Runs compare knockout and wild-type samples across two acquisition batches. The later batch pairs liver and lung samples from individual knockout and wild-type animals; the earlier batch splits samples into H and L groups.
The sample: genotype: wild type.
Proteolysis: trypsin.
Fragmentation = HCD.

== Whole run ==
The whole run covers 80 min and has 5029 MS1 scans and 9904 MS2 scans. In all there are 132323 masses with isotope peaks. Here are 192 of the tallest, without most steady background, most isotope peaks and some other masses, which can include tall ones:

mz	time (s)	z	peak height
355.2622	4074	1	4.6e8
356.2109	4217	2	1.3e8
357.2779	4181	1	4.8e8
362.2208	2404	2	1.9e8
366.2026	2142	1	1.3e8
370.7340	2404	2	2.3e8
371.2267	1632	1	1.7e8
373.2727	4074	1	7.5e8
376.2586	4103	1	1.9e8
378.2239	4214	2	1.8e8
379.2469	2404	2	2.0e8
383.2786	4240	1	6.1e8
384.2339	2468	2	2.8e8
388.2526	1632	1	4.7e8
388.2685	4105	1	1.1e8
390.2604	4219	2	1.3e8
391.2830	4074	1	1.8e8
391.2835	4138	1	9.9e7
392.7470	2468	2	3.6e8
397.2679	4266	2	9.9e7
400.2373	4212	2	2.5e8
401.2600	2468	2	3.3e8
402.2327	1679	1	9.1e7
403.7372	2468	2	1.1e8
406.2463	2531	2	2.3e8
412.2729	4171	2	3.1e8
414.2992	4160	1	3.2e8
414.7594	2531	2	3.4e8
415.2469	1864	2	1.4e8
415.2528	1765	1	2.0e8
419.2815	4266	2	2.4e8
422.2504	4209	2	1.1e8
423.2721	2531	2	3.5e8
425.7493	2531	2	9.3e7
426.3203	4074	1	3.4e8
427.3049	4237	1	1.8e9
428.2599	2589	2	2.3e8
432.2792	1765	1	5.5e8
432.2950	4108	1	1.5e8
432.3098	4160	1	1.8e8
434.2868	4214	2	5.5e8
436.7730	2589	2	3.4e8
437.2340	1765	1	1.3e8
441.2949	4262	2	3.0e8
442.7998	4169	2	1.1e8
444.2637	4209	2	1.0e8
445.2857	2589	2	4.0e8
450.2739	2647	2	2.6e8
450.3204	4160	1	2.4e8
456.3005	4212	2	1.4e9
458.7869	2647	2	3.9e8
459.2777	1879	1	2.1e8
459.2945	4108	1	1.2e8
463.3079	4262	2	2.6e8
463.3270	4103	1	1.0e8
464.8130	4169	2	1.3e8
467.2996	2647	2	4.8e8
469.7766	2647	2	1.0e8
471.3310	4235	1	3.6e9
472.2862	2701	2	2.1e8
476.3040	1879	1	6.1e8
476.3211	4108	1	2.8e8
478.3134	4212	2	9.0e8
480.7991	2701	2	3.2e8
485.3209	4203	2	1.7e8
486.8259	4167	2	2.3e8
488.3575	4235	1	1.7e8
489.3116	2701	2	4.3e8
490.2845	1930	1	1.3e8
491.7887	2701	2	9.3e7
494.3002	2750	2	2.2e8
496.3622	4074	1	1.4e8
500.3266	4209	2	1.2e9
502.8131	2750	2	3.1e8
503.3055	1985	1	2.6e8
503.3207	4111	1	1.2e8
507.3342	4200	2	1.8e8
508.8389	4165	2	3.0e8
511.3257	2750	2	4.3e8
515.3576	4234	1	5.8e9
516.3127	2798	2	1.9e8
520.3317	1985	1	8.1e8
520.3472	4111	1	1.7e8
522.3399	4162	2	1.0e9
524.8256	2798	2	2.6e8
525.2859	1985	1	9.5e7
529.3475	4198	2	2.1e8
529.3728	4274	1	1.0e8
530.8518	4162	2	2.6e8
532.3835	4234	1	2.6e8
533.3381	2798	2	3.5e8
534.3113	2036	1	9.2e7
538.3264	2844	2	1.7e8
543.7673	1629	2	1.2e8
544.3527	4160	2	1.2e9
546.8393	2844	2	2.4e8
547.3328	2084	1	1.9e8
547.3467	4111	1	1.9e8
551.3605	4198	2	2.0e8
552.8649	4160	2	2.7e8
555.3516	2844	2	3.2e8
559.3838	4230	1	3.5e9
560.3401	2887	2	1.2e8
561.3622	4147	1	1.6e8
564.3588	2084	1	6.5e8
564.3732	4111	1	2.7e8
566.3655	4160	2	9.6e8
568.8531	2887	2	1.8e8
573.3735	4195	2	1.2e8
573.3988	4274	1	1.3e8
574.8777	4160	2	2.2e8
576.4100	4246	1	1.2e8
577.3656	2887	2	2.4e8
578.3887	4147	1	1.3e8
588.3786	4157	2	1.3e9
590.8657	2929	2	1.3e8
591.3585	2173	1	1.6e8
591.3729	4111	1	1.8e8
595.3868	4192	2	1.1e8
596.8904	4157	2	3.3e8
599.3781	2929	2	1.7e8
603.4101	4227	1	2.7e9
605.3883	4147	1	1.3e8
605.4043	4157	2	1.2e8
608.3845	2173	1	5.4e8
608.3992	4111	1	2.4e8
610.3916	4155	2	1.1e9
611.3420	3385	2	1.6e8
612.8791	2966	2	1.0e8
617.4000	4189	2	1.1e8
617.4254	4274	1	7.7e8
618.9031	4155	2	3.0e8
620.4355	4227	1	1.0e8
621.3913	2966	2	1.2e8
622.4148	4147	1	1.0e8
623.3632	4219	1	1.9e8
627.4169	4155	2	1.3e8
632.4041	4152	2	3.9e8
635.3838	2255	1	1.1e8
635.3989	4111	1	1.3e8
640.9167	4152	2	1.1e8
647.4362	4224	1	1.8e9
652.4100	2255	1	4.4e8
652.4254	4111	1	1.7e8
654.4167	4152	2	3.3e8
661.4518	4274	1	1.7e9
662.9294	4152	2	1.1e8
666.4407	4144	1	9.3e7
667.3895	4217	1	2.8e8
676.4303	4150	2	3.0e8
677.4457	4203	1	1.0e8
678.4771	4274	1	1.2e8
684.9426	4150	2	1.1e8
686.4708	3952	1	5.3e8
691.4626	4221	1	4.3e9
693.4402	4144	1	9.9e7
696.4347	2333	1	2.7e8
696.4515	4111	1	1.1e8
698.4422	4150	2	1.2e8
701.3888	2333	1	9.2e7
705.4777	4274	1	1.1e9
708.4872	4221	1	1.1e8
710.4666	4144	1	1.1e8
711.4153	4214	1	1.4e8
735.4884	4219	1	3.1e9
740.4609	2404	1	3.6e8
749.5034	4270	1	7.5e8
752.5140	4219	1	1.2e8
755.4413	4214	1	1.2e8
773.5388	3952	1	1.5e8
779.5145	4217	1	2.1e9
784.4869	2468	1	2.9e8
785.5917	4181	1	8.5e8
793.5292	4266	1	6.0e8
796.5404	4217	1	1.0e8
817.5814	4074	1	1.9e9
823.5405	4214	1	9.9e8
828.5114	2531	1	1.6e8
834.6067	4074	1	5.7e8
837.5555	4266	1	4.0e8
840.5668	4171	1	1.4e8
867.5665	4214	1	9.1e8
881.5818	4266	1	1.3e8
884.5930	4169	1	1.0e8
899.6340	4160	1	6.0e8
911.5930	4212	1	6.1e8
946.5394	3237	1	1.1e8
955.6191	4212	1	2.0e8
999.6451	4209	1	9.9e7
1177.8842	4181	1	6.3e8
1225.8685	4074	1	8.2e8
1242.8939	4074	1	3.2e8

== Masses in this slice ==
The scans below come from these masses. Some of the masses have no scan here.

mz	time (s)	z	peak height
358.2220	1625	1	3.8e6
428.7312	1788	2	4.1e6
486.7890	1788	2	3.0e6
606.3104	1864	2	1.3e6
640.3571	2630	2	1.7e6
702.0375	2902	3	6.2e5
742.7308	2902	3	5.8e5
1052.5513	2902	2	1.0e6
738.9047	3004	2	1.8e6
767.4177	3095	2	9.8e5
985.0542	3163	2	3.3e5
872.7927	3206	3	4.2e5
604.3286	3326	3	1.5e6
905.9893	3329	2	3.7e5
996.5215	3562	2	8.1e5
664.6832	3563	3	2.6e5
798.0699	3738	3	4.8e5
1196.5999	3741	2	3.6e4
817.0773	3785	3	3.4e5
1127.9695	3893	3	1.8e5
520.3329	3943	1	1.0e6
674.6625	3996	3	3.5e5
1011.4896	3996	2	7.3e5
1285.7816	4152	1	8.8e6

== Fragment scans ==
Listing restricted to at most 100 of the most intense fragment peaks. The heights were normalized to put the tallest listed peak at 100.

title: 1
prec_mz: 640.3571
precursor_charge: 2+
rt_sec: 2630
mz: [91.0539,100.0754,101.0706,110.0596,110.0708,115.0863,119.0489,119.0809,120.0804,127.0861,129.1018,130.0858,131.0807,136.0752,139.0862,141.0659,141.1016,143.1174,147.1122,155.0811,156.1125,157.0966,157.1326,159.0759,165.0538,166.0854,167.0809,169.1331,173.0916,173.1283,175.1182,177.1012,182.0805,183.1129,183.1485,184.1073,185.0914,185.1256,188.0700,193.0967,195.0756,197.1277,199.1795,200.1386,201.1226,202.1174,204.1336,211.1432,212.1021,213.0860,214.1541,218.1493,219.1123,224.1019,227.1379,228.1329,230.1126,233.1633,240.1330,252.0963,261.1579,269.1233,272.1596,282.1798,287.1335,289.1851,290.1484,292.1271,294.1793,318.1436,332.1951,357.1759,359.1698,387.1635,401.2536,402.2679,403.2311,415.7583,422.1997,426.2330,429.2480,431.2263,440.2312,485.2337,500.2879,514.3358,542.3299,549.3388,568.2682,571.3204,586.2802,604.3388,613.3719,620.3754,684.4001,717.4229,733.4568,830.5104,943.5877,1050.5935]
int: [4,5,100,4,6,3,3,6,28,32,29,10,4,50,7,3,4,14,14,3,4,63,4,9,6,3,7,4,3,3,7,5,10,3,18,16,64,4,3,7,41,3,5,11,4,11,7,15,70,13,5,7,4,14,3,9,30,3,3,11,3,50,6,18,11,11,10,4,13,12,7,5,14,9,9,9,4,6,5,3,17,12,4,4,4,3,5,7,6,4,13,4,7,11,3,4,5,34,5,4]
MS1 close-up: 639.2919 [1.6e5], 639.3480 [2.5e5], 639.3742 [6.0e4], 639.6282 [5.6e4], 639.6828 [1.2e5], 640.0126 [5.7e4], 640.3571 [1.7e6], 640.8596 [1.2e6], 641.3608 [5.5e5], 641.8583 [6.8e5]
Interpretation: [+57.0215]-ATGYPLAFIAAK
Est. probability: 70%
Fragment annotation:
a1	101.0706
immonium F	120.0804
y1-H2O	129.1018
y1-NH3	130.0858
immonium Y	136.0752
y1	147.1122
y2-H2O	200.1386
y2-NH3	201.1226
a2	202.1174
b2-H2O	212.1021
y2	218.1493
b2	230.1126
b3-H2O	269.1233
y3-NH3	272.1596
internal-PLA	282.1798
b3	287.1335
y3	289.1851
internal-GYP	318.1436
internal-LAF	332.1951
y4	402.2679
internal-AFIA	403.2311
y8 2+	415.7583
internal-PLAF	429.2480
internal-GYPL	431.2263
internal-PLAFI	542.3299
y5	549.3388
internal-PLAFIA	613.3719
y6	620.3754
y7	733.4568
y8	830.5104
y10	1050.5935

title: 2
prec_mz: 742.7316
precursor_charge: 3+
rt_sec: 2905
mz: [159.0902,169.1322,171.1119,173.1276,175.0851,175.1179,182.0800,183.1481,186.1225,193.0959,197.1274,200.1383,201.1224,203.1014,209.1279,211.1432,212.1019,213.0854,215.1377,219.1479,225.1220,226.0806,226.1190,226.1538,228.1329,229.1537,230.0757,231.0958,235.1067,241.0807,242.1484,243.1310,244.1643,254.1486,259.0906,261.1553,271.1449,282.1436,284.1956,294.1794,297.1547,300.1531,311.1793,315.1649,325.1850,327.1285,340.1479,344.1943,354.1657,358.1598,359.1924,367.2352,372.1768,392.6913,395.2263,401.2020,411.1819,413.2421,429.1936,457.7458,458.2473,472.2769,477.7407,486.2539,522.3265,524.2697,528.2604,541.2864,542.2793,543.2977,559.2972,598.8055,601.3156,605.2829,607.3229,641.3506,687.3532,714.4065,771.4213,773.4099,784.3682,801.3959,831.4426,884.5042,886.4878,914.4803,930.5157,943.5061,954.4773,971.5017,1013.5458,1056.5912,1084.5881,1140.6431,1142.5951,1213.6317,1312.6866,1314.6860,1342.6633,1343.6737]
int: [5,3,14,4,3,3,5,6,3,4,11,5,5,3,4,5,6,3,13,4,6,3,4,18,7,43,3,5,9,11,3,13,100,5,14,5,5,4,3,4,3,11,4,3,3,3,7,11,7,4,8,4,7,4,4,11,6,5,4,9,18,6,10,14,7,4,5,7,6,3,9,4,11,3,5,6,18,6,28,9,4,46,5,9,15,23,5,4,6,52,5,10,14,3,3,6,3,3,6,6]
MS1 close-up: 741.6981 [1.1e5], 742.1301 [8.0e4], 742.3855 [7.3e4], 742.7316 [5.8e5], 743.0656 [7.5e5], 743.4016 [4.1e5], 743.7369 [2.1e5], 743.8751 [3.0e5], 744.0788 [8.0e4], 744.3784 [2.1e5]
Interpretation: [+57.0215]-RPFTQNLGLEELGIELDPK
Est. probability: 70%
Fragment annotation:
internal-LG	171.1119
internal-NL-CO	200.1383
internal-DP	213.0854
internal-LE-CO	215.1377
internal-LE-H2O	225.1220
y2-H2O	226.1538
internal-NL	228.1329
internal-EE-CO	231.0958
internal-EE-H2O	241.0807
internal-LE	243.1310
y2	244.1643
internal-EE	259.0906
b4-H2O 2+	271.1449
internal-GLE-H2O	282.1436
internal-LGL	284.1956
internal-GLE	300.1531
b2	311.1793
internal-ELD-H2O	340.1479
internal-LEE-H2O	354.1657
internal-ELD	358.1598
y3	359.1924
internal-LEE	372.1768
b6-NH3 2+	392.6913
b6 2+	401.2020
internal-GLEE	429.1936
b7 2+	457.7458
b3	458.2473
y4	472.2769
b8-NH3 2+	477.7407
b8 2+	486.2539
b4-H2O	541.2864
b4	559.2972
b10-NH3 2+	598.8055
y5	601.3156
b10 2+	607.3229
b5	687.3532
y6	714.4065
y7	771.4213
b6-NH3	784.3682
b6	801.3959
y8	884.5042
a7	886.4878
b7	914.4803
a8	943.5061
b8-NH3	954.4773
b8	971.5017
y9	1013.5458
a9	1056.5912
b9	1084.5881
y10	1142.5951
b10	1213.6317
y12	1312.6866
b11	1342.6633
b11 isotope	1343.6737

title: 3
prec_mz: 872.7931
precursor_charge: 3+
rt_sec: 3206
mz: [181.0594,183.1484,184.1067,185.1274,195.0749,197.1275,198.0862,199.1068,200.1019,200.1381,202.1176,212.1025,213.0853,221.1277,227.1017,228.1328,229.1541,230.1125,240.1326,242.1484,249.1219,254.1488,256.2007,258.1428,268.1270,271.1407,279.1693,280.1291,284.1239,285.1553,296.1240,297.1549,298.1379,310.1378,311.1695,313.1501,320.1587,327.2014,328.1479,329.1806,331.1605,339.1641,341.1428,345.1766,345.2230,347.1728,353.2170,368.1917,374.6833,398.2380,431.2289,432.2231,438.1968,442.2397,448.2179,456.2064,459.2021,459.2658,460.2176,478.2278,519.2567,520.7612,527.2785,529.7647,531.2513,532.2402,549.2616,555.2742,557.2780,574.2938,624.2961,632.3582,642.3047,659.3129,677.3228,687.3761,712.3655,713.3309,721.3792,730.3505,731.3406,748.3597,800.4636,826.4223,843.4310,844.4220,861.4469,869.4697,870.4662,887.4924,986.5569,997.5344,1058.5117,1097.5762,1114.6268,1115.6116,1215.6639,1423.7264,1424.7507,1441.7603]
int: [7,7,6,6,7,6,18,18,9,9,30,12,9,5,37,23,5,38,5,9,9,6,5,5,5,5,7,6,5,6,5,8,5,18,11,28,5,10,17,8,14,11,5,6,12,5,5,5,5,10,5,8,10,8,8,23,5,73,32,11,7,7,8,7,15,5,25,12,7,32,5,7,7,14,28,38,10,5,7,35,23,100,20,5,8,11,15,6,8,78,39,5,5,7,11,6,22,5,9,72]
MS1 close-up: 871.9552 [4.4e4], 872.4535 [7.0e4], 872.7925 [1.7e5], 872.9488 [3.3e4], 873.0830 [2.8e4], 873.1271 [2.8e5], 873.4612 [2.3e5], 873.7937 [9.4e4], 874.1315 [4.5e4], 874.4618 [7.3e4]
Interpretation: GTATFAQALQSVPETQVSILDNGLR
Est. probability: 99%
Fragment annotation:
internal-AL	185.1274
internal-VP	197.1275
internal-PE-CO	199.1068
internal-AQ	200.1019
internal-QV-CO	200.1381
a3	202.1176
b3-H2O	212.1025
internal-TF-CO	221.1277
internal-PE	227.1017
internal-QV	228.1328
b3	230.1125
internal-LQ	242.1484
internal-TF	249.1219
internal-AQA	271.1407
internal-NGL	285.1553
internal-PET-H2O	310.1378
internal-LQS-H2O	311.1695
b4-H2O	313.1501
internal-ATF	320.1587
internal-PET	328.1479
internal-LQS	329.1806
b4	331.1605
y3	345.2230
internal-FAQ	347.1728
y4-NH3	442.2397
internal-TFAQ	448.2179
internal-PETQ	456.2064
y4	459.2658
b5-H2O	460.2176
b5	478.2278
b6-H2O	531.2513
b6	549.2616
internal-PETQV	555.2742
y5	574.2938
internal-PETQVS	642.3047
b7-H2O	659.3129
b7	677.3228
y6	687.3761
y13 2+	721.3792
b8-H2O	730.3505
b8-NH3	731.3406
b8	748.3597
y7	800.4636
b9-H2O	843.4310
b9-NH3	844.4220
b9	861.4469
y8-NH3	870.4662
y8	887.4924
y9	986.5569
y10	1114.6268
y11	1215.6639
y13	1441.7603

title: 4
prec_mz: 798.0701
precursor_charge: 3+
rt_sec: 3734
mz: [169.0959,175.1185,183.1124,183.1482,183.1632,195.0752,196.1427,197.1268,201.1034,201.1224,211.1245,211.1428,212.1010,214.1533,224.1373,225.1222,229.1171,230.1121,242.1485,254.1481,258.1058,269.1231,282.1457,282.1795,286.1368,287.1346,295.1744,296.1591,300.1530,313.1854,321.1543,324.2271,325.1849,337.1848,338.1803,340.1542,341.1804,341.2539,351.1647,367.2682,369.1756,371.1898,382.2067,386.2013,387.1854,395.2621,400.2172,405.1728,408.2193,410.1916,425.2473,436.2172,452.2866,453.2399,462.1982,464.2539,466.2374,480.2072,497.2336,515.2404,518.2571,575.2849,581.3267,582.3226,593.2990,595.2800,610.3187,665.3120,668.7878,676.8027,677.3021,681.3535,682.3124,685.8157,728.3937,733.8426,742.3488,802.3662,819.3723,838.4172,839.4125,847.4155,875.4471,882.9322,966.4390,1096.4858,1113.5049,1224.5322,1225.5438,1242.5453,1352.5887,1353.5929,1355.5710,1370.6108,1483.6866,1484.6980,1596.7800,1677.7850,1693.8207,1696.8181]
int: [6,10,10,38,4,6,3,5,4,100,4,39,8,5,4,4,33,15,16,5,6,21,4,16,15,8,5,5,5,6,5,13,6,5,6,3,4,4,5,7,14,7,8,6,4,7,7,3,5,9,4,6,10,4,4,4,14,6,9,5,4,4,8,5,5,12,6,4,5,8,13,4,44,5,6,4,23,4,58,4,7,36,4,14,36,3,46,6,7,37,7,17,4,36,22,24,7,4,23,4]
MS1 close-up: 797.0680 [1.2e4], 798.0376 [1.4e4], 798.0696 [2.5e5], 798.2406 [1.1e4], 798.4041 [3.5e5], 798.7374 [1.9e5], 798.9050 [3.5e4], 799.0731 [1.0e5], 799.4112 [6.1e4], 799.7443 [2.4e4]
Interpretation: DLGTQLAPIIQEFFHSEQYR
Est. probability: 99%
Fragment annotation:
internal-AP	169.0959
y1	175.1185
internal-PI-CO	183.1482
a2	201.1224
internal-PI	211.1428
internal-TQ-H2O	212.1010
internal-QL-CO	214.1533
b2	229.1171
internal-TQ	230.1121
internal-QL	242.1485
internal-QE	258.1058
internal-GTQ-H2O	269.1231
internal-LAP	282.1795
b3	286.1368
internal-GTQ	287.1346
internal-QLA	313.1854
y2-NH3	321.1543
internal-PII	324.2271
y2	338.1803
b4-H2O	369.1756
internal-IQE	371.1898
b4	387.1854
internal-LAPI	395.2621
internal-LGTQ	400.2172
internal-QEF	405.1728
y6 2+	410.1916
internal-PIIQ	452.2866
y3	466.2374
b5-H2O	497.2336
b5	515.2404
internal-IQEF	518.2571
internal-PIIQE	581.3267
y4	595.2800
b6-H2O	610.3187
y10-H2O 2+	676.8027
b7-H2O	681.3535
y5	682.3124
internal-PIIQEF	728.3937
y11-NH3 2+	733.8426
y11 2+	742.3488
y6	819.3723
y13-H2O 2+	838.4172
y13 2+	847.4155
y14 2+	882.9322
y7	966.4390
y8-NH3	1096.4858
y8	1113.5049
y9-H2O	1224.5322
y9-H2O isotope	1225.5438
y9	1242.5453
y10-H2O	1352.5887
y10-NH3	1353.5929
y10	1370.6108
y11	1483.6866
y11 isotope	1484.6980
y12	1596.7800
y13	1693.8207

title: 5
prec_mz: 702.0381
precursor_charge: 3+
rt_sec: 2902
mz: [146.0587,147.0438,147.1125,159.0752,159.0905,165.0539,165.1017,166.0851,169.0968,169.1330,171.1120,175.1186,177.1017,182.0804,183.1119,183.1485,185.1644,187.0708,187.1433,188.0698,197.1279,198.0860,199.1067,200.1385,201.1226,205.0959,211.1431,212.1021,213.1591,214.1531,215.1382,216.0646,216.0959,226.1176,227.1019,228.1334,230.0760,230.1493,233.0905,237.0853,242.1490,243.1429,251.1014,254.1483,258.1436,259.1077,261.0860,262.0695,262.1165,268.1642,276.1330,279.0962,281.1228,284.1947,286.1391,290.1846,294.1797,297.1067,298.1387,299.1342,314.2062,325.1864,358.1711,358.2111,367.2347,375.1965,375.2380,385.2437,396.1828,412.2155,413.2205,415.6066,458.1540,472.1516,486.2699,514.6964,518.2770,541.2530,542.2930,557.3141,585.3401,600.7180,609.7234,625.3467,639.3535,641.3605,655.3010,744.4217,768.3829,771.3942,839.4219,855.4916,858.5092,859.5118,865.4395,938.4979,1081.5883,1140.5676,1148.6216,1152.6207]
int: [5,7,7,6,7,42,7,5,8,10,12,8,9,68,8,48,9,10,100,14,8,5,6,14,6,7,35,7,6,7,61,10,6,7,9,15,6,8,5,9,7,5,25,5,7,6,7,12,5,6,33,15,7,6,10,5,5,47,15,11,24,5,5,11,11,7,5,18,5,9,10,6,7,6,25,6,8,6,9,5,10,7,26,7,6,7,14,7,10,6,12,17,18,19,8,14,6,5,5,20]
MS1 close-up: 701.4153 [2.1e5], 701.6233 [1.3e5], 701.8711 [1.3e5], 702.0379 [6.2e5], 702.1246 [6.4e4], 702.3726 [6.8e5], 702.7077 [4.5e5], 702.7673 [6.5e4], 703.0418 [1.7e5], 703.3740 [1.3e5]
Interpretation: TIVAINKDPEAPIFQVADY
Est. probability: 99%
Fragment annotation:
y1	182.0804
a2	187.1433
b2-H2O	197.1279
b2	215.1382
y2-H2O	279.0962
internal-IVA	284.1947
internal-VAD	286.1391
y2	297.1067
internal-PEA	298.1387
b3	314.2062
internal-NKD	358.1711
internal-PIF	358.2111
b4-H2O	367.2347
b4	385.2437
internal-PIFQ	486.2699
internal-PIFQV	585.3401
b12 2+	625.3467
b8	855.4916
b10	1081.5883
b11	1152.6207

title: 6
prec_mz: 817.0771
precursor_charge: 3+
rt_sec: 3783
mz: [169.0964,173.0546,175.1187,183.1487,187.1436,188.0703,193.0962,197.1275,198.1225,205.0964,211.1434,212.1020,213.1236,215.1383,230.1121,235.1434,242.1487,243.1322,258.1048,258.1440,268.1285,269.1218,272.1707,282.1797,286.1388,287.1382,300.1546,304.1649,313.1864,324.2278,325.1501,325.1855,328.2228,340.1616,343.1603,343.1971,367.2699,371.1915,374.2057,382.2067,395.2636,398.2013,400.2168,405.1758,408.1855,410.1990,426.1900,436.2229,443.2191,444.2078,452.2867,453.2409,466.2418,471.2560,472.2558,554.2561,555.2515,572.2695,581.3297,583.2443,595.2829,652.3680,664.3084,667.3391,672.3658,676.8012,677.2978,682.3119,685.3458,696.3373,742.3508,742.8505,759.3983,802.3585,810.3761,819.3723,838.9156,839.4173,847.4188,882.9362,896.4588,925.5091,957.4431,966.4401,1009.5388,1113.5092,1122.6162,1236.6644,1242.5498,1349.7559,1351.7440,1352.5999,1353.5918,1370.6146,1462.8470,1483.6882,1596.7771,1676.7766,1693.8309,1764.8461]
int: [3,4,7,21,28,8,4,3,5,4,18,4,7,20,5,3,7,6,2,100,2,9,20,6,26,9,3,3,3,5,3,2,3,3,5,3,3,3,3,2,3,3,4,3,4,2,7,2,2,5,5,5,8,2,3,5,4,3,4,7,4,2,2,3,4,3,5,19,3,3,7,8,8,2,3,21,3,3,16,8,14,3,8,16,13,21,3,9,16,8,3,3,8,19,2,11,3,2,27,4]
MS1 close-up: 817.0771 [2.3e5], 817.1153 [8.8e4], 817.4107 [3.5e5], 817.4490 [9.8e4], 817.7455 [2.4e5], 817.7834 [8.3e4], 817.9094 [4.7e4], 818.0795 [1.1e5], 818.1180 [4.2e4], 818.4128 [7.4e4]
Relative to scan 4, the neutral mass is about 57.02 Da heavier. Shared peaks include that scan's y9, y10, y11, y11 2+, y12, y13, y13 2+ and y14 2+. Moved by the same mass: scan 4's b2 to 286.1388, b3 to 343.1603, b4 to 444.2078, b5 to 572.2695.
Interpretation: [+57.0215]-DLGTQLAPIIQEFFHSEQYR
Est. probability: 85%
Fragment annotation:
internal-AP	169.0964
b1	173.0546
y1	175.1187
internal-PI-CO	183.1487
internal-PI	211.1434
internal-TQ-H2O	212.1020
internal-TQ	230.1121
internal-QL	242.1487
a2	258.1440
b2-H2O	268.1285
internal-LAP	282.1797
b2	286.1388
internal-QLA	313.1864
internal-PII	324.2278
b3-H2O	325.1501
internal-TQL-H2O	325.1855
b3	343.1603
internal-TQL	343.1971
internal-IQE	371.1915
internal-LAPI	395.2636
internal-LGTQ	400.2168
internal-QEF	405.1758
b4	444.2078
internal-PIIQ	452.2867
y3	466.2418
b5-H2O	554.2561
b5	572.2695
internal-PIIQE	581.3297
y4	595.2829
y5-H2O	664.3084
b6-H2O	667.3391
y10-H2O 2+	676.8012
y10-NH3 2+	677.2978
y5	682.3119
b6	685.3458
y11 2+	742.3508
y11 2+ isotope	742.8505
y6	819.3723
y13 2+	847.4188
y14 2+	882.9362
y7	966.4401
y8	1113.5092
y9	1242.5498
y10-H2O	1352.5999
y10-NH3	1353.5918
y10	1370.6146
y11	1483.6882
y12	1596.7771
y13	1693.8309

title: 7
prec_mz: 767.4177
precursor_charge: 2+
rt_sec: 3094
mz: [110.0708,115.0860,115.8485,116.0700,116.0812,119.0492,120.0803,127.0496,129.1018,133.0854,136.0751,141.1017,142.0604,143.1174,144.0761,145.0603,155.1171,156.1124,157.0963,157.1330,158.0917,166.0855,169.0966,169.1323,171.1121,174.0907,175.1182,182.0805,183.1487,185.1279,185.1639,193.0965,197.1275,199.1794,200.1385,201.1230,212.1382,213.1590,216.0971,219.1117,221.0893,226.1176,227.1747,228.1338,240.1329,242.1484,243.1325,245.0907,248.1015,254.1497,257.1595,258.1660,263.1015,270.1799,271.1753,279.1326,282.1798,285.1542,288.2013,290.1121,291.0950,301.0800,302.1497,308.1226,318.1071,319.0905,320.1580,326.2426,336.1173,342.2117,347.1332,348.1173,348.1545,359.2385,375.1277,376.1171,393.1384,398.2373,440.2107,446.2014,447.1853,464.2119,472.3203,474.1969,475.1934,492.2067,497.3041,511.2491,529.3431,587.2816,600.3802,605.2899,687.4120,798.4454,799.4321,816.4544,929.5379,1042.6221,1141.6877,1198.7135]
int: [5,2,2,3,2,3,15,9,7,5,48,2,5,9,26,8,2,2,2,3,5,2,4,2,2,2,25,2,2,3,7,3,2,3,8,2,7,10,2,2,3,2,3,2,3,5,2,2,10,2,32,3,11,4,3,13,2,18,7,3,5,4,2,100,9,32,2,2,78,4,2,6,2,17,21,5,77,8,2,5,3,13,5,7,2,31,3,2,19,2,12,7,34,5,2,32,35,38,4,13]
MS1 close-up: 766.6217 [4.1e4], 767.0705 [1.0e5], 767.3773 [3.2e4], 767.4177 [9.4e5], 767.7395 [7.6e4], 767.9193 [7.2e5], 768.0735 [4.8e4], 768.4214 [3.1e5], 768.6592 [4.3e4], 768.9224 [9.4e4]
Interpretation: [+57.0215]-DYGVLLESAGIALR
Est. probability: 50%
Lower-ranked matches: D[+57.0215]YGVLLESAGIALR - 10%
The fragments leave the site open.
Fragment annotation (top candidate):
internal-GV-CO	129.1018
immonium Y	136.0751
internal-GI-CO	143.1174
a1	145.0603
internal-GV	157.0963
internal-IA-CO	157.1330
y1-NH3	158.0917
internal-GI	171.1121
y1	175.1182
internal-IA	185.1279
internal-VL-CO	185.1639
internal-YG-CO	193.0965
internal-LL-CO	199.1794
internal-VL	213.1590
internal-SAG	216.0971
internal-YG	221.0893
internal-LL	227.1747
internal-AGI	242.1484
internal-LE	243.1325
internal-GVL	270.1799
y2-NH3	271.1753
y2	288.2013
a2	308.1226
b2-H2O	318.1071
internal-YGV	320.1580
internal-VLL	326.2426
b2	336.1173
y3-NH3	342.2117
y3	359.2385
b3-H2O	375.1277
b3	393.1384
a4	464.2119
y4	472.3203
b4-H2O	474.1969
b4	492.2067
y5	529.3431
b5-H2O	587.2816
y6	600.3802
b5	605.2899
y7	687.4120
y8-H2O	798.4454
y8-NH3	799.4321
y8	816.4544
y9	929.5379
y10	1042.6221
y11	1141.6877
y12	1198.7135

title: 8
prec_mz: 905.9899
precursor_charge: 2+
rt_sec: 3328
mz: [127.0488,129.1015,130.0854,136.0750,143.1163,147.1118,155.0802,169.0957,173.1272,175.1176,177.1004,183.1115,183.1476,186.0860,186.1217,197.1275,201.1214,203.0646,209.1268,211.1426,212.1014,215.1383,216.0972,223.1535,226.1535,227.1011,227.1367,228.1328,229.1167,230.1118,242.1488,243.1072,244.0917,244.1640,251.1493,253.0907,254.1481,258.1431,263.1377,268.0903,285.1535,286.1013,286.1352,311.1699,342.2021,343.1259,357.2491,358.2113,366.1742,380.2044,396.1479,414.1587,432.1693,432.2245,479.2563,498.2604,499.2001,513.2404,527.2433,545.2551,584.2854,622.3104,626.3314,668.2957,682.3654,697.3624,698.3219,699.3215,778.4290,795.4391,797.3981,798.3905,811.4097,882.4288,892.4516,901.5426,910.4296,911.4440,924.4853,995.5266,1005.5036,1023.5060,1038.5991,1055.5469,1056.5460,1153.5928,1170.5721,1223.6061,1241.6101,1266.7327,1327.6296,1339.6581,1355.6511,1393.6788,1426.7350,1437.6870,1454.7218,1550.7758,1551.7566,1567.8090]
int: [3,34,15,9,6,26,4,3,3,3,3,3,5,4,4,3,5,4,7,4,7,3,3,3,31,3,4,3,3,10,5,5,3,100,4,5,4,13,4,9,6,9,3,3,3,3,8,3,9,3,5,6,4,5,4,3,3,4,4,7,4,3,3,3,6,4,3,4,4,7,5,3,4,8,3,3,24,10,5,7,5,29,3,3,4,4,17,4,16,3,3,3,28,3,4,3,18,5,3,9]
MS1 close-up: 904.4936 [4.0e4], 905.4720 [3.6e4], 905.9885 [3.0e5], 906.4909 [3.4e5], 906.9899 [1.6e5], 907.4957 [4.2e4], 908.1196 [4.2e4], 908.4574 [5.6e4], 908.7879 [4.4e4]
Interpretation: DSTQLLDHLFANVIPK
Est. probability: 99%
Fragment annotation:
y1-H2O	129.1015
y1-NH3	130.0854
y1	147.1118
internal-IP-CO	183.1476
internal-AN	186.0860
internal-LD-CO	201.1214
b2	203.0646
internal-IP	211.1426
internal-TQ-H2O	212.1014
internal-HL-CO	223.1535
y2-H2O	226.1535
y2-NH3	227.1367
internal-LD	229.1167
internal-TQ	230.1118
internal-QL	242.1488
y2	244.1640
internal-HL	251.1493
internal-DH	253.0907
internal-ANV	285.1535
b3-H2O	286.1013
internal-LLD	342.2021
y3	357.2491
internal-LDH	366.1742
b4-H2O	414.1587
b4	432.1693
internal-FANV	432.2245
internal-LLDH	479.2563
internal-DHLF	513.2404
b5-H2O	527.2433
b5	545.2551
a8	882.4288
y8	901.5426
b8	910.4296
b9-H2O	1005.5036
b9	1023.5060
y9	1038.5991
b10	1170.5721
b11-H2O	1223.6061
b11	1241.6101
y11	1266.7327
b12	1355.6511
b13-NH3	1437.6870
b13	1454.7218
b14-NH3	1550.7758
b14	1567.8090

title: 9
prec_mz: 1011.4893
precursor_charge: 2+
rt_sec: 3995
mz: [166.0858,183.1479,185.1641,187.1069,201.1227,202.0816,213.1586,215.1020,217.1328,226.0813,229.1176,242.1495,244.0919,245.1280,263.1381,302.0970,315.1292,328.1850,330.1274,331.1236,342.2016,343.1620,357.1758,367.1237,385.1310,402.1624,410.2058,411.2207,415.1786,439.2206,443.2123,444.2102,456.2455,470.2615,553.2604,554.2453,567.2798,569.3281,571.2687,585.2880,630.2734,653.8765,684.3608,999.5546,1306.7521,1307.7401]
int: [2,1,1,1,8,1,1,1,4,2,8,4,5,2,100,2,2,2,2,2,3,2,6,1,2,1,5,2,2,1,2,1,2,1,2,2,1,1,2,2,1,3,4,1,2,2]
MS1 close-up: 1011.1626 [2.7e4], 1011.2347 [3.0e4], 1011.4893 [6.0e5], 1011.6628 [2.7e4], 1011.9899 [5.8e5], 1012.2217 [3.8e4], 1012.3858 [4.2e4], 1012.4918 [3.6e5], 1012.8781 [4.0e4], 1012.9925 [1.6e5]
Interpretation: DILQDVLDADLSNEAFPF
Est. probability: 90%
Fragment annotation:
y1	166.0858
internal-VL-CO	185.1641
internal-DV-CO	187.1069
a2	201.1227
internal-SN	202.0816
internal-VL	213.1586
internal-DV	215.1020
b2	229.1176
internal-LQ	242.1495
internal-QD	244.0919
y2-H2O	245.1280
y2	263.1381
internal-DAD	302.0970
internal-NEA	315.1292
internal-DVL	328.1850
internal-SNE	331.1236
b3	342.2016
internal-QDV	343.1620
internal-LQD	357.1758
internal-SNEA	402.1624
y3	410.2058
internal-LDAD	415.1786
internal-DVLD	443.2123
internal-LSNE	444.2102
internal-LQDV	456.2455
b4	470.2615
b5-H2O	567.2798
b5	585.2880
b6	684.3608

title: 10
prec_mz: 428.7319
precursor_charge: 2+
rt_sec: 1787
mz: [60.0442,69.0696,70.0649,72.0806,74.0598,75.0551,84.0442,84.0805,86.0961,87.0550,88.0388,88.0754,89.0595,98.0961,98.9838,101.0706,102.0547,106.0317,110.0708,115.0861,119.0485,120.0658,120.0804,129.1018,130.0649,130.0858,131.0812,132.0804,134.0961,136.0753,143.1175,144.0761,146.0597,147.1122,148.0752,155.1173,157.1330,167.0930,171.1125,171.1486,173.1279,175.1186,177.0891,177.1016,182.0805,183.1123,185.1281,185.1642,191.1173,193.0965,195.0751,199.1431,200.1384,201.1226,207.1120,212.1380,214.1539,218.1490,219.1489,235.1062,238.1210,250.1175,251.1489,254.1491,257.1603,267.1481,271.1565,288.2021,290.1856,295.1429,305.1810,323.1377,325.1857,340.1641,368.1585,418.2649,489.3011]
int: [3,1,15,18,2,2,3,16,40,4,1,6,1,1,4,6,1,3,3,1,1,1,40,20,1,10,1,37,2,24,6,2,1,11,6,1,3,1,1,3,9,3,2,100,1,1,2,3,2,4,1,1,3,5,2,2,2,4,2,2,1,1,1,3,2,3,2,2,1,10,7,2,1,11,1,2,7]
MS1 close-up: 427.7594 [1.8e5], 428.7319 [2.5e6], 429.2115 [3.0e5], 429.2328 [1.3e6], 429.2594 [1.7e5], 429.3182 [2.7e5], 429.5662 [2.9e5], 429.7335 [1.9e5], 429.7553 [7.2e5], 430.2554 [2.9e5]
Interpretation: [+57.0215]-FYALSAK
Est. probability: 65%
Fragment annotation:
immonium S	60.0442
immonium K-NH3	84.0805
immonium L/I	86.0961
immonium F	120.0804
y1-H2O	129.1018
y1-NH3	130.0858
immonium Y	136.0753
y1	147.1122
internal-AL-CO	157.1330
a1	177.1016
internal-AL	185.1281
y2-H2O	200.1384
y2-NH3	201.1226
internal-YA-CO	207.1120
y2	218.1490
internal-YA	235.1062
y3	305.1810
a2	340.1641
b2	368.1585
y4	418.2649
y5	489.3011

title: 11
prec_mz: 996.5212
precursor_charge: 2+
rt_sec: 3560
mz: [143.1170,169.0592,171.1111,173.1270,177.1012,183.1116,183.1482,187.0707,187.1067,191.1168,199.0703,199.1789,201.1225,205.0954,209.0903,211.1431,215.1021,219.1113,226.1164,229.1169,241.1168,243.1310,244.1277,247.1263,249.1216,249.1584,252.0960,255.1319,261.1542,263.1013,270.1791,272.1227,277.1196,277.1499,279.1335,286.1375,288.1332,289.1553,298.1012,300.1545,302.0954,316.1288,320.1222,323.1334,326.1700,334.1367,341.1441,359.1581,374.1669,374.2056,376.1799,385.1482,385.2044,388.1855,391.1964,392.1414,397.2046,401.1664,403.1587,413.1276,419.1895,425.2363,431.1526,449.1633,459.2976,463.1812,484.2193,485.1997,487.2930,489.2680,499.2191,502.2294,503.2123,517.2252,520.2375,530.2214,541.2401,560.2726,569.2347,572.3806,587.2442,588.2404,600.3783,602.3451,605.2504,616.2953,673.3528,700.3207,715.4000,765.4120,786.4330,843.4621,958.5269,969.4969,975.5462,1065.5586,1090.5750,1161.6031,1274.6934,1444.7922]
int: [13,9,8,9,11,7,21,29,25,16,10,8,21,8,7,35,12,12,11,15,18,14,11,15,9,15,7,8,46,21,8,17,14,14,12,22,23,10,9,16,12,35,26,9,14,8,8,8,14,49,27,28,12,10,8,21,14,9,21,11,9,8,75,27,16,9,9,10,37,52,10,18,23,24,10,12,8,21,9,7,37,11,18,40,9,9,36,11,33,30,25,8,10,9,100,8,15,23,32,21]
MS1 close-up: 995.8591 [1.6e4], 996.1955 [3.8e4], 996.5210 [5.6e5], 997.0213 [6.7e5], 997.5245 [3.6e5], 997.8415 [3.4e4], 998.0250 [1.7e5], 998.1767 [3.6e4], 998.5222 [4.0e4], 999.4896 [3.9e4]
Interpretation: EGFDVGIIADPLYILDNK
Est. probability: 99%
Fragment annotation:
b2-H2O	169.0592
b2	187.0707
y2-NH3	244.1277
y2	261.1542
internal-VGI	270.1791
internal-DVG	272.1227
internal-IAD	300.1545
b3-H2O	316.1288
internal-GFD	320.1222
internal-DPL	326.1700
b3	334.1367
y3-NH3	359.1581
internal-PLY	374.2056
y3	376.1799
internal-DVGI	385.2044
internal-IADP	397.2046
internal-GFDV	419.1895
b4-H2O	431.1526
b4	449.1633
y4	489.2680
b5-H2O	530.2214
b6-H2O	587.2442
y5	602.3451
b6	605.2504
b7-H2O	700.3207
internal-PLYILD	715.4000
y6	765.4120
y8-NH3	958.5269
y8	975.5462
y9	1090.5750
y10	1161.6031
y11	1274.6934
y13	1444.7922

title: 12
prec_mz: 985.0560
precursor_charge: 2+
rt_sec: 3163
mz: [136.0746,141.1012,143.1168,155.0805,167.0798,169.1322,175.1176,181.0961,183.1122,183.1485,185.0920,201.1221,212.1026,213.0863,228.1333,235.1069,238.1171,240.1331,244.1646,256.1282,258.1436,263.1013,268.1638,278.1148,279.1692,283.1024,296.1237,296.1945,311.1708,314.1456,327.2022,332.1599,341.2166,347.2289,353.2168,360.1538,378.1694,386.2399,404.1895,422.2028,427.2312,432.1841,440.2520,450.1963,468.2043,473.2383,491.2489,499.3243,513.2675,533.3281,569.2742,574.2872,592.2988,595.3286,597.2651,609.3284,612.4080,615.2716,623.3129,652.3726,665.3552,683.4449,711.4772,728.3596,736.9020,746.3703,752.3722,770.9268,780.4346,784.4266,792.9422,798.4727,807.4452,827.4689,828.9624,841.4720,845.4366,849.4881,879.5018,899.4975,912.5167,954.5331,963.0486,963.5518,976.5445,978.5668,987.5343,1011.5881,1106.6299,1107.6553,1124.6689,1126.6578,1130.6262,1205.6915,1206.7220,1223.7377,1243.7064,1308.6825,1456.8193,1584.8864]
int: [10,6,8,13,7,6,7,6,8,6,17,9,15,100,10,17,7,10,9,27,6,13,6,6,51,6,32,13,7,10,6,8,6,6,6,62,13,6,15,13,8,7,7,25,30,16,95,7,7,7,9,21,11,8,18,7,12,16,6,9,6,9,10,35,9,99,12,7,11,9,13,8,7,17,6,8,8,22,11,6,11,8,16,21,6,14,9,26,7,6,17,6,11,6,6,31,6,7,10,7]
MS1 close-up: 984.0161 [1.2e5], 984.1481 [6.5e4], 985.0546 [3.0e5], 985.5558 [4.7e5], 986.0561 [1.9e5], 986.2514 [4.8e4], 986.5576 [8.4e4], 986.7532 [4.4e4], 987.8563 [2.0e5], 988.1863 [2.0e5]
Interpretation: KGTVLLADNVIVPGTPDFL
Est. probability: 99%
Fragment annotation:
internal-PGT-H2O	238.1171
internal-GTV-H2O	240.1331
internal-PGT	256.1282
internal-GTV	258.1436
y2	279.1692
internal-NVI	327.2022
internal-PDF	360.1538
b4	386.2399
y4-H2O	473.2383
y4	491.2489
b5	499.3243
y5-H2O	574.2872
y5	592.2988
b6	612.4080
b7	683.4449
y7-H2O	728.3596
y7	746.3703
b8	798.4727
y8	845.4366
b9	912.5167
parent-NH3 2+	976.5445
b10	1011.5881
b11	1124.6689
b12	1223.7377

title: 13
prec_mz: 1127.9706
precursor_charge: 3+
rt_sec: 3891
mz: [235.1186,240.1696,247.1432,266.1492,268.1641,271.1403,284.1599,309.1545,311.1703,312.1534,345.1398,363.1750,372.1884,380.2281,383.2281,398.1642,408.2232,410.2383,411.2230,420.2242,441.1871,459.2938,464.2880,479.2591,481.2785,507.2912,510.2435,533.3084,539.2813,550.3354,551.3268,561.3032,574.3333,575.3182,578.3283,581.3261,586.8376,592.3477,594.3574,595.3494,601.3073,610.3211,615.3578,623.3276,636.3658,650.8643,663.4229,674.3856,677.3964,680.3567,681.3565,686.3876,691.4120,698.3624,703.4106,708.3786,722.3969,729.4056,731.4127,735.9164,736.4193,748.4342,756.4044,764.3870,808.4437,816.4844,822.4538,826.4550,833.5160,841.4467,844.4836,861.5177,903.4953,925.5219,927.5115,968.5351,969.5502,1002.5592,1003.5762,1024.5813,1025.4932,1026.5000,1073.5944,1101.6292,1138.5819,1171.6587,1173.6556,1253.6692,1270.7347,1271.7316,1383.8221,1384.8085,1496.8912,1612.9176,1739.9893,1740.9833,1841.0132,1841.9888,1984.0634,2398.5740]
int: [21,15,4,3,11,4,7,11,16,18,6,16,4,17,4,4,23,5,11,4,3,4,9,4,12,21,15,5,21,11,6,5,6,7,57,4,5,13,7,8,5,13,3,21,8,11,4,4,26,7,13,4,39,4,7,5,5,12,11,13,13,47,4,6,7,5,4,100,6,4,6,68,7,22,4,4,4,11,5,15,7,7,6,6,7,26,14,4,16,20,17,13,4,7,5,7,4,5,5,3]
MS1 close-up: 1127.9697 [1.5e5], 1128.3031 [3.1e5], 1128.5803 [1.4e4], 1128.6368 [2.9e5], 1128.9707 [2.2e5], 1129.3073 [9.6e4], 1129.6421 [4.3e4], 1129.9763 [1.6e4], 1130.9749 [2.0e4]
Interpretation: [+57.0215]-LPPNVVAIPDVVQAATGADILVFVVPHQFIGK
Est. probability: 75%
Fragment annotation:
internal-PH	235.1186
a2	240.1696
internal-VF	247.1432
b2	268.1641
internal-QAA	271.1403
internal-PPN	309.1545
internal-PNV	311.1703
internal-PDV	312.1534
internal-TGAD	345.1398
internal-PHQ	363.1750
internal-QAAT	372.1884
internal-PPNV	408.2232
internal-PNVV	410.2383
internal-PDVV	411.2230
internal-LVFV	459.2938
y4	464.2880
b4	479.2591
internal-PNVVA	481.2785
internal-PPNVV	507.2912
internal-PHQF	510.2435
internal-PDVVQ	539.2813
a5	550.3354
b5-NH3	561.3032
y5-NH3	575.3182
b5	578.3283
y5	592.3477
internal-PNVVAI	594.3574
internal-PDVVQA	610.3211
internal-PHQFI	623.3276
b6	677.3964
y6	729.4056
b7-NH3	731.4127
b7	748.4342
y7	826.4550
b8-NH3	844.4836
b8	861.5177
y8	925.5219
y9	1024.5813
b10	1073.5944
y10	1171.6587
y11	1270.7347
b12	1271.7316
y12	1383.8221
y13	1496.8912
y16	1739.9893
y16 isotope	1740.9833
y17	1841.0132

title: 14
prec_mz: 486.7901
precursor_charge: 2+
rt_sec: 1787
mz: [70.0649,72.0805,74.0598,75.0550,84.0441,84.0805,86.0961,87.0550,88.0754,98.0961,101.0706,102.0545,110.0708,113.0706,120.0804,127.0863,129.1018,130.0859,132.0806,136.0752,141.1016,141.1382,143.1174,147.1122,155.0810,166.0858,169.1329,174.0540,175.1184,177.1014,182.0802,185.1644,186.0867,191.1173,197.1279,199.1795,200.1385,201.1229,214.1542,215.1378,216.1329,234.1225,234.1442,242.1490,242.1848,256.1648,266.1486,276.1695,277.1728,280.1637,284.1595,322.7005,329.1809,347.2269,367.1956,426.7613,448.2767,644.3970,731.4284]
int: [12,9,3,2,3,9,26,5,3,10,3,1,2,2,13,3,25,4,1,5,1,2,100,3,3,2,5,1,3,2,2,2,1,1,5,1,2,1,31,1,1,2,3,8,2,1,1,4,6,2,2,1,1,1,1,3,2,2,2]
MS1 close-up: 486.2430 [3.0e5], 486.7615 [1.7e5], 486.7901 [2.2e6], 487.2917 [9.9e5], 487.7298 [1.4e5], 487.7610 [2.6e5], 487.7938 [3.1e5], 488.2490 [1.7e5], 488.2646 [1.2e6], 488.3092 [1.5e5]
Interpretation: [+57.0215]-LASPVTLSK
Est. probability: 75%
Fragment annotation:
immonium P	70.0649
immonium V	72.0805
immonium T	74.0598
immonium K-NH3	84.0805
immonium L/I	86.0961
y1-H2O	129.1018
y1-NH3	130.0859
a1	143.1174
y1	147.1122
internal-PV-CO	169.1329
internal-PV	197.1279
internal-VT	201.1229
a2	214.1542
internal-TL	215.1378
y2-H2O	216.1329
y2	234.1442
b2	242.1490
internal-SPV-H2O	266.1486
internal-SPV	284.1595
y6 2+	322.7005
b3	329.1809
y3	347.2269
y4	448.2767
y6	644.3970
y7	731.4284

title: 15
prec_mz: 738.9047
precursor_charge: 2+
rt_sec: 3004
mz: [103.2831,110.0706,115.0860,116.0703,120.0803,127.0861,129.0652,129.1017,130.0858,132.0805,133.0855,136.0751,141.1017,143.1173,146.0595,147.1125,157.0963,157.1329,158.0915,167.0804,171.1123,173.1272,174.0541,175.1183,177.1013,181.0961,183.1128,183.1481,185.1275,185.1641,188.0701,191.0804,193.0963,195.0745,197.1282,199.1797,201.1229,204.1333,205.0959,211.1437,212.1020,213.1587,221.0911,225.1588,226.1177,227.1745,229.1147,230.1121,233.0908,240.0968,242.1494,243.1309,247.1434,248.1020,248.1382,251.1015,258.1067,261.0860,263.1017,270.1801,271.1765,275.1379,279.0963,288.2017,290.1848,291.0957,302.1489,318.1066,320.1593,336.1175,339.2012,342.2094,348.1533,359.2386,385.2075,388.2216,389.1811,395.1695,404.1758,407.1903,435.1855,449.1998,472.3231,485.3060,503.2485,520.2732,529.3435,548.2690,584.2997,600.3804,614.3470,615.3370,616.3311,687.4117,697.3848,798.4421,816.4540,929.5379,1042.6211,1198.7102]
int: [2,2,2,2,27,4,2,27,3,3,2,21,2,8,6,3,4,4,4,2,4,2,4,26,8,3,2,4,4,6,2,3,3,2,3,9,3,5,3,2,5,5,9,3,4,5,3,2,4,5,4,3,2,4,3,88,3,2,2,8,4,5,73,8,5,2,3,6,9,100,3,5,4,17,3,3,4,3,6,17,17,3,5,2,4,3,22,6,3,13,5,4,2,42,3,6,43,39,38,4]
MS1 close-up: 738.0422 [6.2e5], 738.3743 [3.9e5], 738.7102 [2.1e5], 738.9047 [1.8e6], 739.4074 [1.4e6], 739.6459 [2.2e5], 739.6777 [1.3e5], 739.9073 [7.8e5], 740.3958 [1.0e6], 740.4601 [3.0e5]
Interpretation: DYGVLLESAGIALR
Est. probability: 99%
Fragment annotation:
internal-AG	129.0652
internal-GV-CO	129.1017
immonium Y	136.0751
internal-GI-CO	143.1173
internal-GV	157.0963
internal-IA-CO	157.1329
y1-NH3	158.0915
internal-GI	171.1123
y1	175.1183
internal-IA	185.1275
internal-VL-CO	185.1641
internal-YG-CO	193.0963
internal-LL-CO	199.1797
internal-VL	213.1587
internal-YG	221.0911
internal-LL	227.1745
internal-AGI	242.1494
internal-LE	243.1309
a2	251.1015
b2-H2O	261.0860
internal-GVL	270.1801
y2-NH3	271.1765
b2	279.0963
y2	288.2017
b3-H2O	318.1066
internal-YGV	320.1593
b3	336.1175
y3-NH3	342.2094
y3	359.2386
a4	407.1903
b4	435.1855
y4	472.3231
a5	520.2732
y5	529.3435
b5	548.2690
y6	600.3804
y7	687.4117
y8-H2O	798.4421
y8	816.4540
y9	929.5379
y10	1042.6211
y12	1198.7102

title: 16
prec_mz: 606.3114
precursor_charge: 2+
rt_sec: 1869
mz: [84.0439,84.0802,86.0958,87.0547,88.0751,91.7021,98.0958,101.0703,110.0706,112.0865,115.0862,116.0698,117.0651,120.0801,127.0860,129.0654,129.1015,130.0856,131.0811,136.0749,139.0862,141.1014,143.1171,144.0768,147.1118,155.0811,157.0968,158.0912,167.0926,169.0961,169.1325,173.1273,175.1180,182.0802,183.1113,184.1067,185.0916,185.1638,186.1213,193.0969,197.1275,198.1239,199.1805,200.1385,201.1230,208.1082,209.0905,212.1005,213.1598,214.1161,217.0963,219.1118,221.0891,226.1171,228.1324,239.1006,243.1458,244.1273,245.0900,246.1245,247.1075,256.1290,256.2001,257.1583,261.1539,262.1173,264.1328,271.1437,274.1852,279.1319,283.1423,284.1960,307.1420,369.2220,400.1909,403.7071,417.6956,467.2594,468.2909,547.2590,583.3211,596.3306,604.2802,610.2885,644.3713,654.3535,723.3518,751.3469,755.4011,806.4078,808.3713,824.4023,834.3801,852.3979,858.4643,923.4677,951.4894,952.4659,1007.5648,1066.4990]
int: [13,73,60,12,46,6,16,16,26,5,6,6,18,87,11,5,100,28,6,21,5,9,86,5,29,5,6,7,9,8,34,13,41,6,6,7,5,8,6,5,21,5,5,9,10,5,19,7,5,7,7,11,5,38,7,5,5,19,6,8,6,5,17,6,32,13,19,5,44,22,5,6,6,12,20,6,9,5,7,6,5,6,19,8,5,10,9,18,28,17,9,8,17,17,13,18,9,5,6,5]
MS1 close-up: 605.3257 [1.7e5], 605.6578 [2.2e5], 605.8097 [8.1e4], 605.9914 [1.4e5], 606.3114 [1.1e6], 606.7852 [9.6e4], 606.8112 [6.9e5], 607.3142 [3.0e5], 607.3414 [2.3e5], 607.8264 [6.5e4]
Interpretation: [+57.0215]-RADFGFTVNK
Est. probability: 65%
Lower-ranked matches: RAD[+57.0215]FGFTVNK - 10%
The fragments leave the site open.
Fragment annotation (top candidate):
immonium K-NH3	84.0802
immonium N	87.0547
immonium R-NH3	112.0865
immonium F	120.0801
y1-H2O	129.1015
y1-NH3	130.0856
y1	147.1118
y2-H2O	243.1458
y2-NH3	244.1273
y2	261.1539
b3	400.1909
b7-H2O 2+	417.6956
b4	547.2590
b5	604.2802
a6	723.3518
b6	751.3469
a7	824.4023
b7-H2O	834.3801
b7	852.3979

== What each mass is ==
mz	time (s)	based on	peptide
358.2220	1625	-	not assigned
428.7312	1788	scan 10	[+57.0215]-FYALSAK (uncertain)
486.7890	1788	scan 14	[+57.0215]-LASPVTLSK (uncertain)
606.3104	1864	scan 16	[+57.0215]-RADFGFTVNK (uncertain)
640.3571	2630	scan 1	[+57.0215]-ATGYPLAFIAAK (uncertain)
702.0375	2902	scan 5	TIVAINKDPEAPIFQVADY
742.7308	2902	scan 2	[+57.0215]-RPFTQNLGLEELGIELDPK (uncertain)
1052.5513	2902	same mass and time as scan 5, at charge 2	TIVAINKDPEAPIFQVADY
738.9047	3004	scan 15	DYGVLLESAGIALR
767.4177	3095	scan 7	[+57.0215]-DYGVLLESAGIALR (uncertain)
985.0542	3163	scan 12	KGTVLLADNVIVPGTPDFL
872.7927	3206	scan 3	GTATFAQALQSVPETQVSILDNGLR
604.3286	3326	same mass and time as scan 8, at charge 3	DSTQLLDHLFANVIPK
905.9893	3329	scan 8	DSTQLLDHLFANVIPK
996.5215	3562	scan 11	EGFDVGIIADPLYILDNK
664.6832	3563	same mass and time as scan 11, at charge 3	EGFDVGIIADPLYILDNK
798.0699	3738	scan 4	DLGTQLAPIIQEFFHSEQYR
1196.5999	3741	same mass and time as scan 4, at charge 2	DLGTQLAPIIQEFFHSEQYR
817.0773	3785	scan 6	[+57.0215]-DLGTQLAPIIQEFFHSEQYR
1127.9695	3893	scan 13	[+57.0215]-LPPNVVAIPDVVQAATGADILVFVVPHQFIGK (uncertain)
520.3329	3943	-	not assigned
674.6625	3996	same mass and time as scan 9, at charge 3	DILQDVLDADLSNEAFPF
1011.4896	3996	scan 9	DILQDVLDADLSNEAFPF
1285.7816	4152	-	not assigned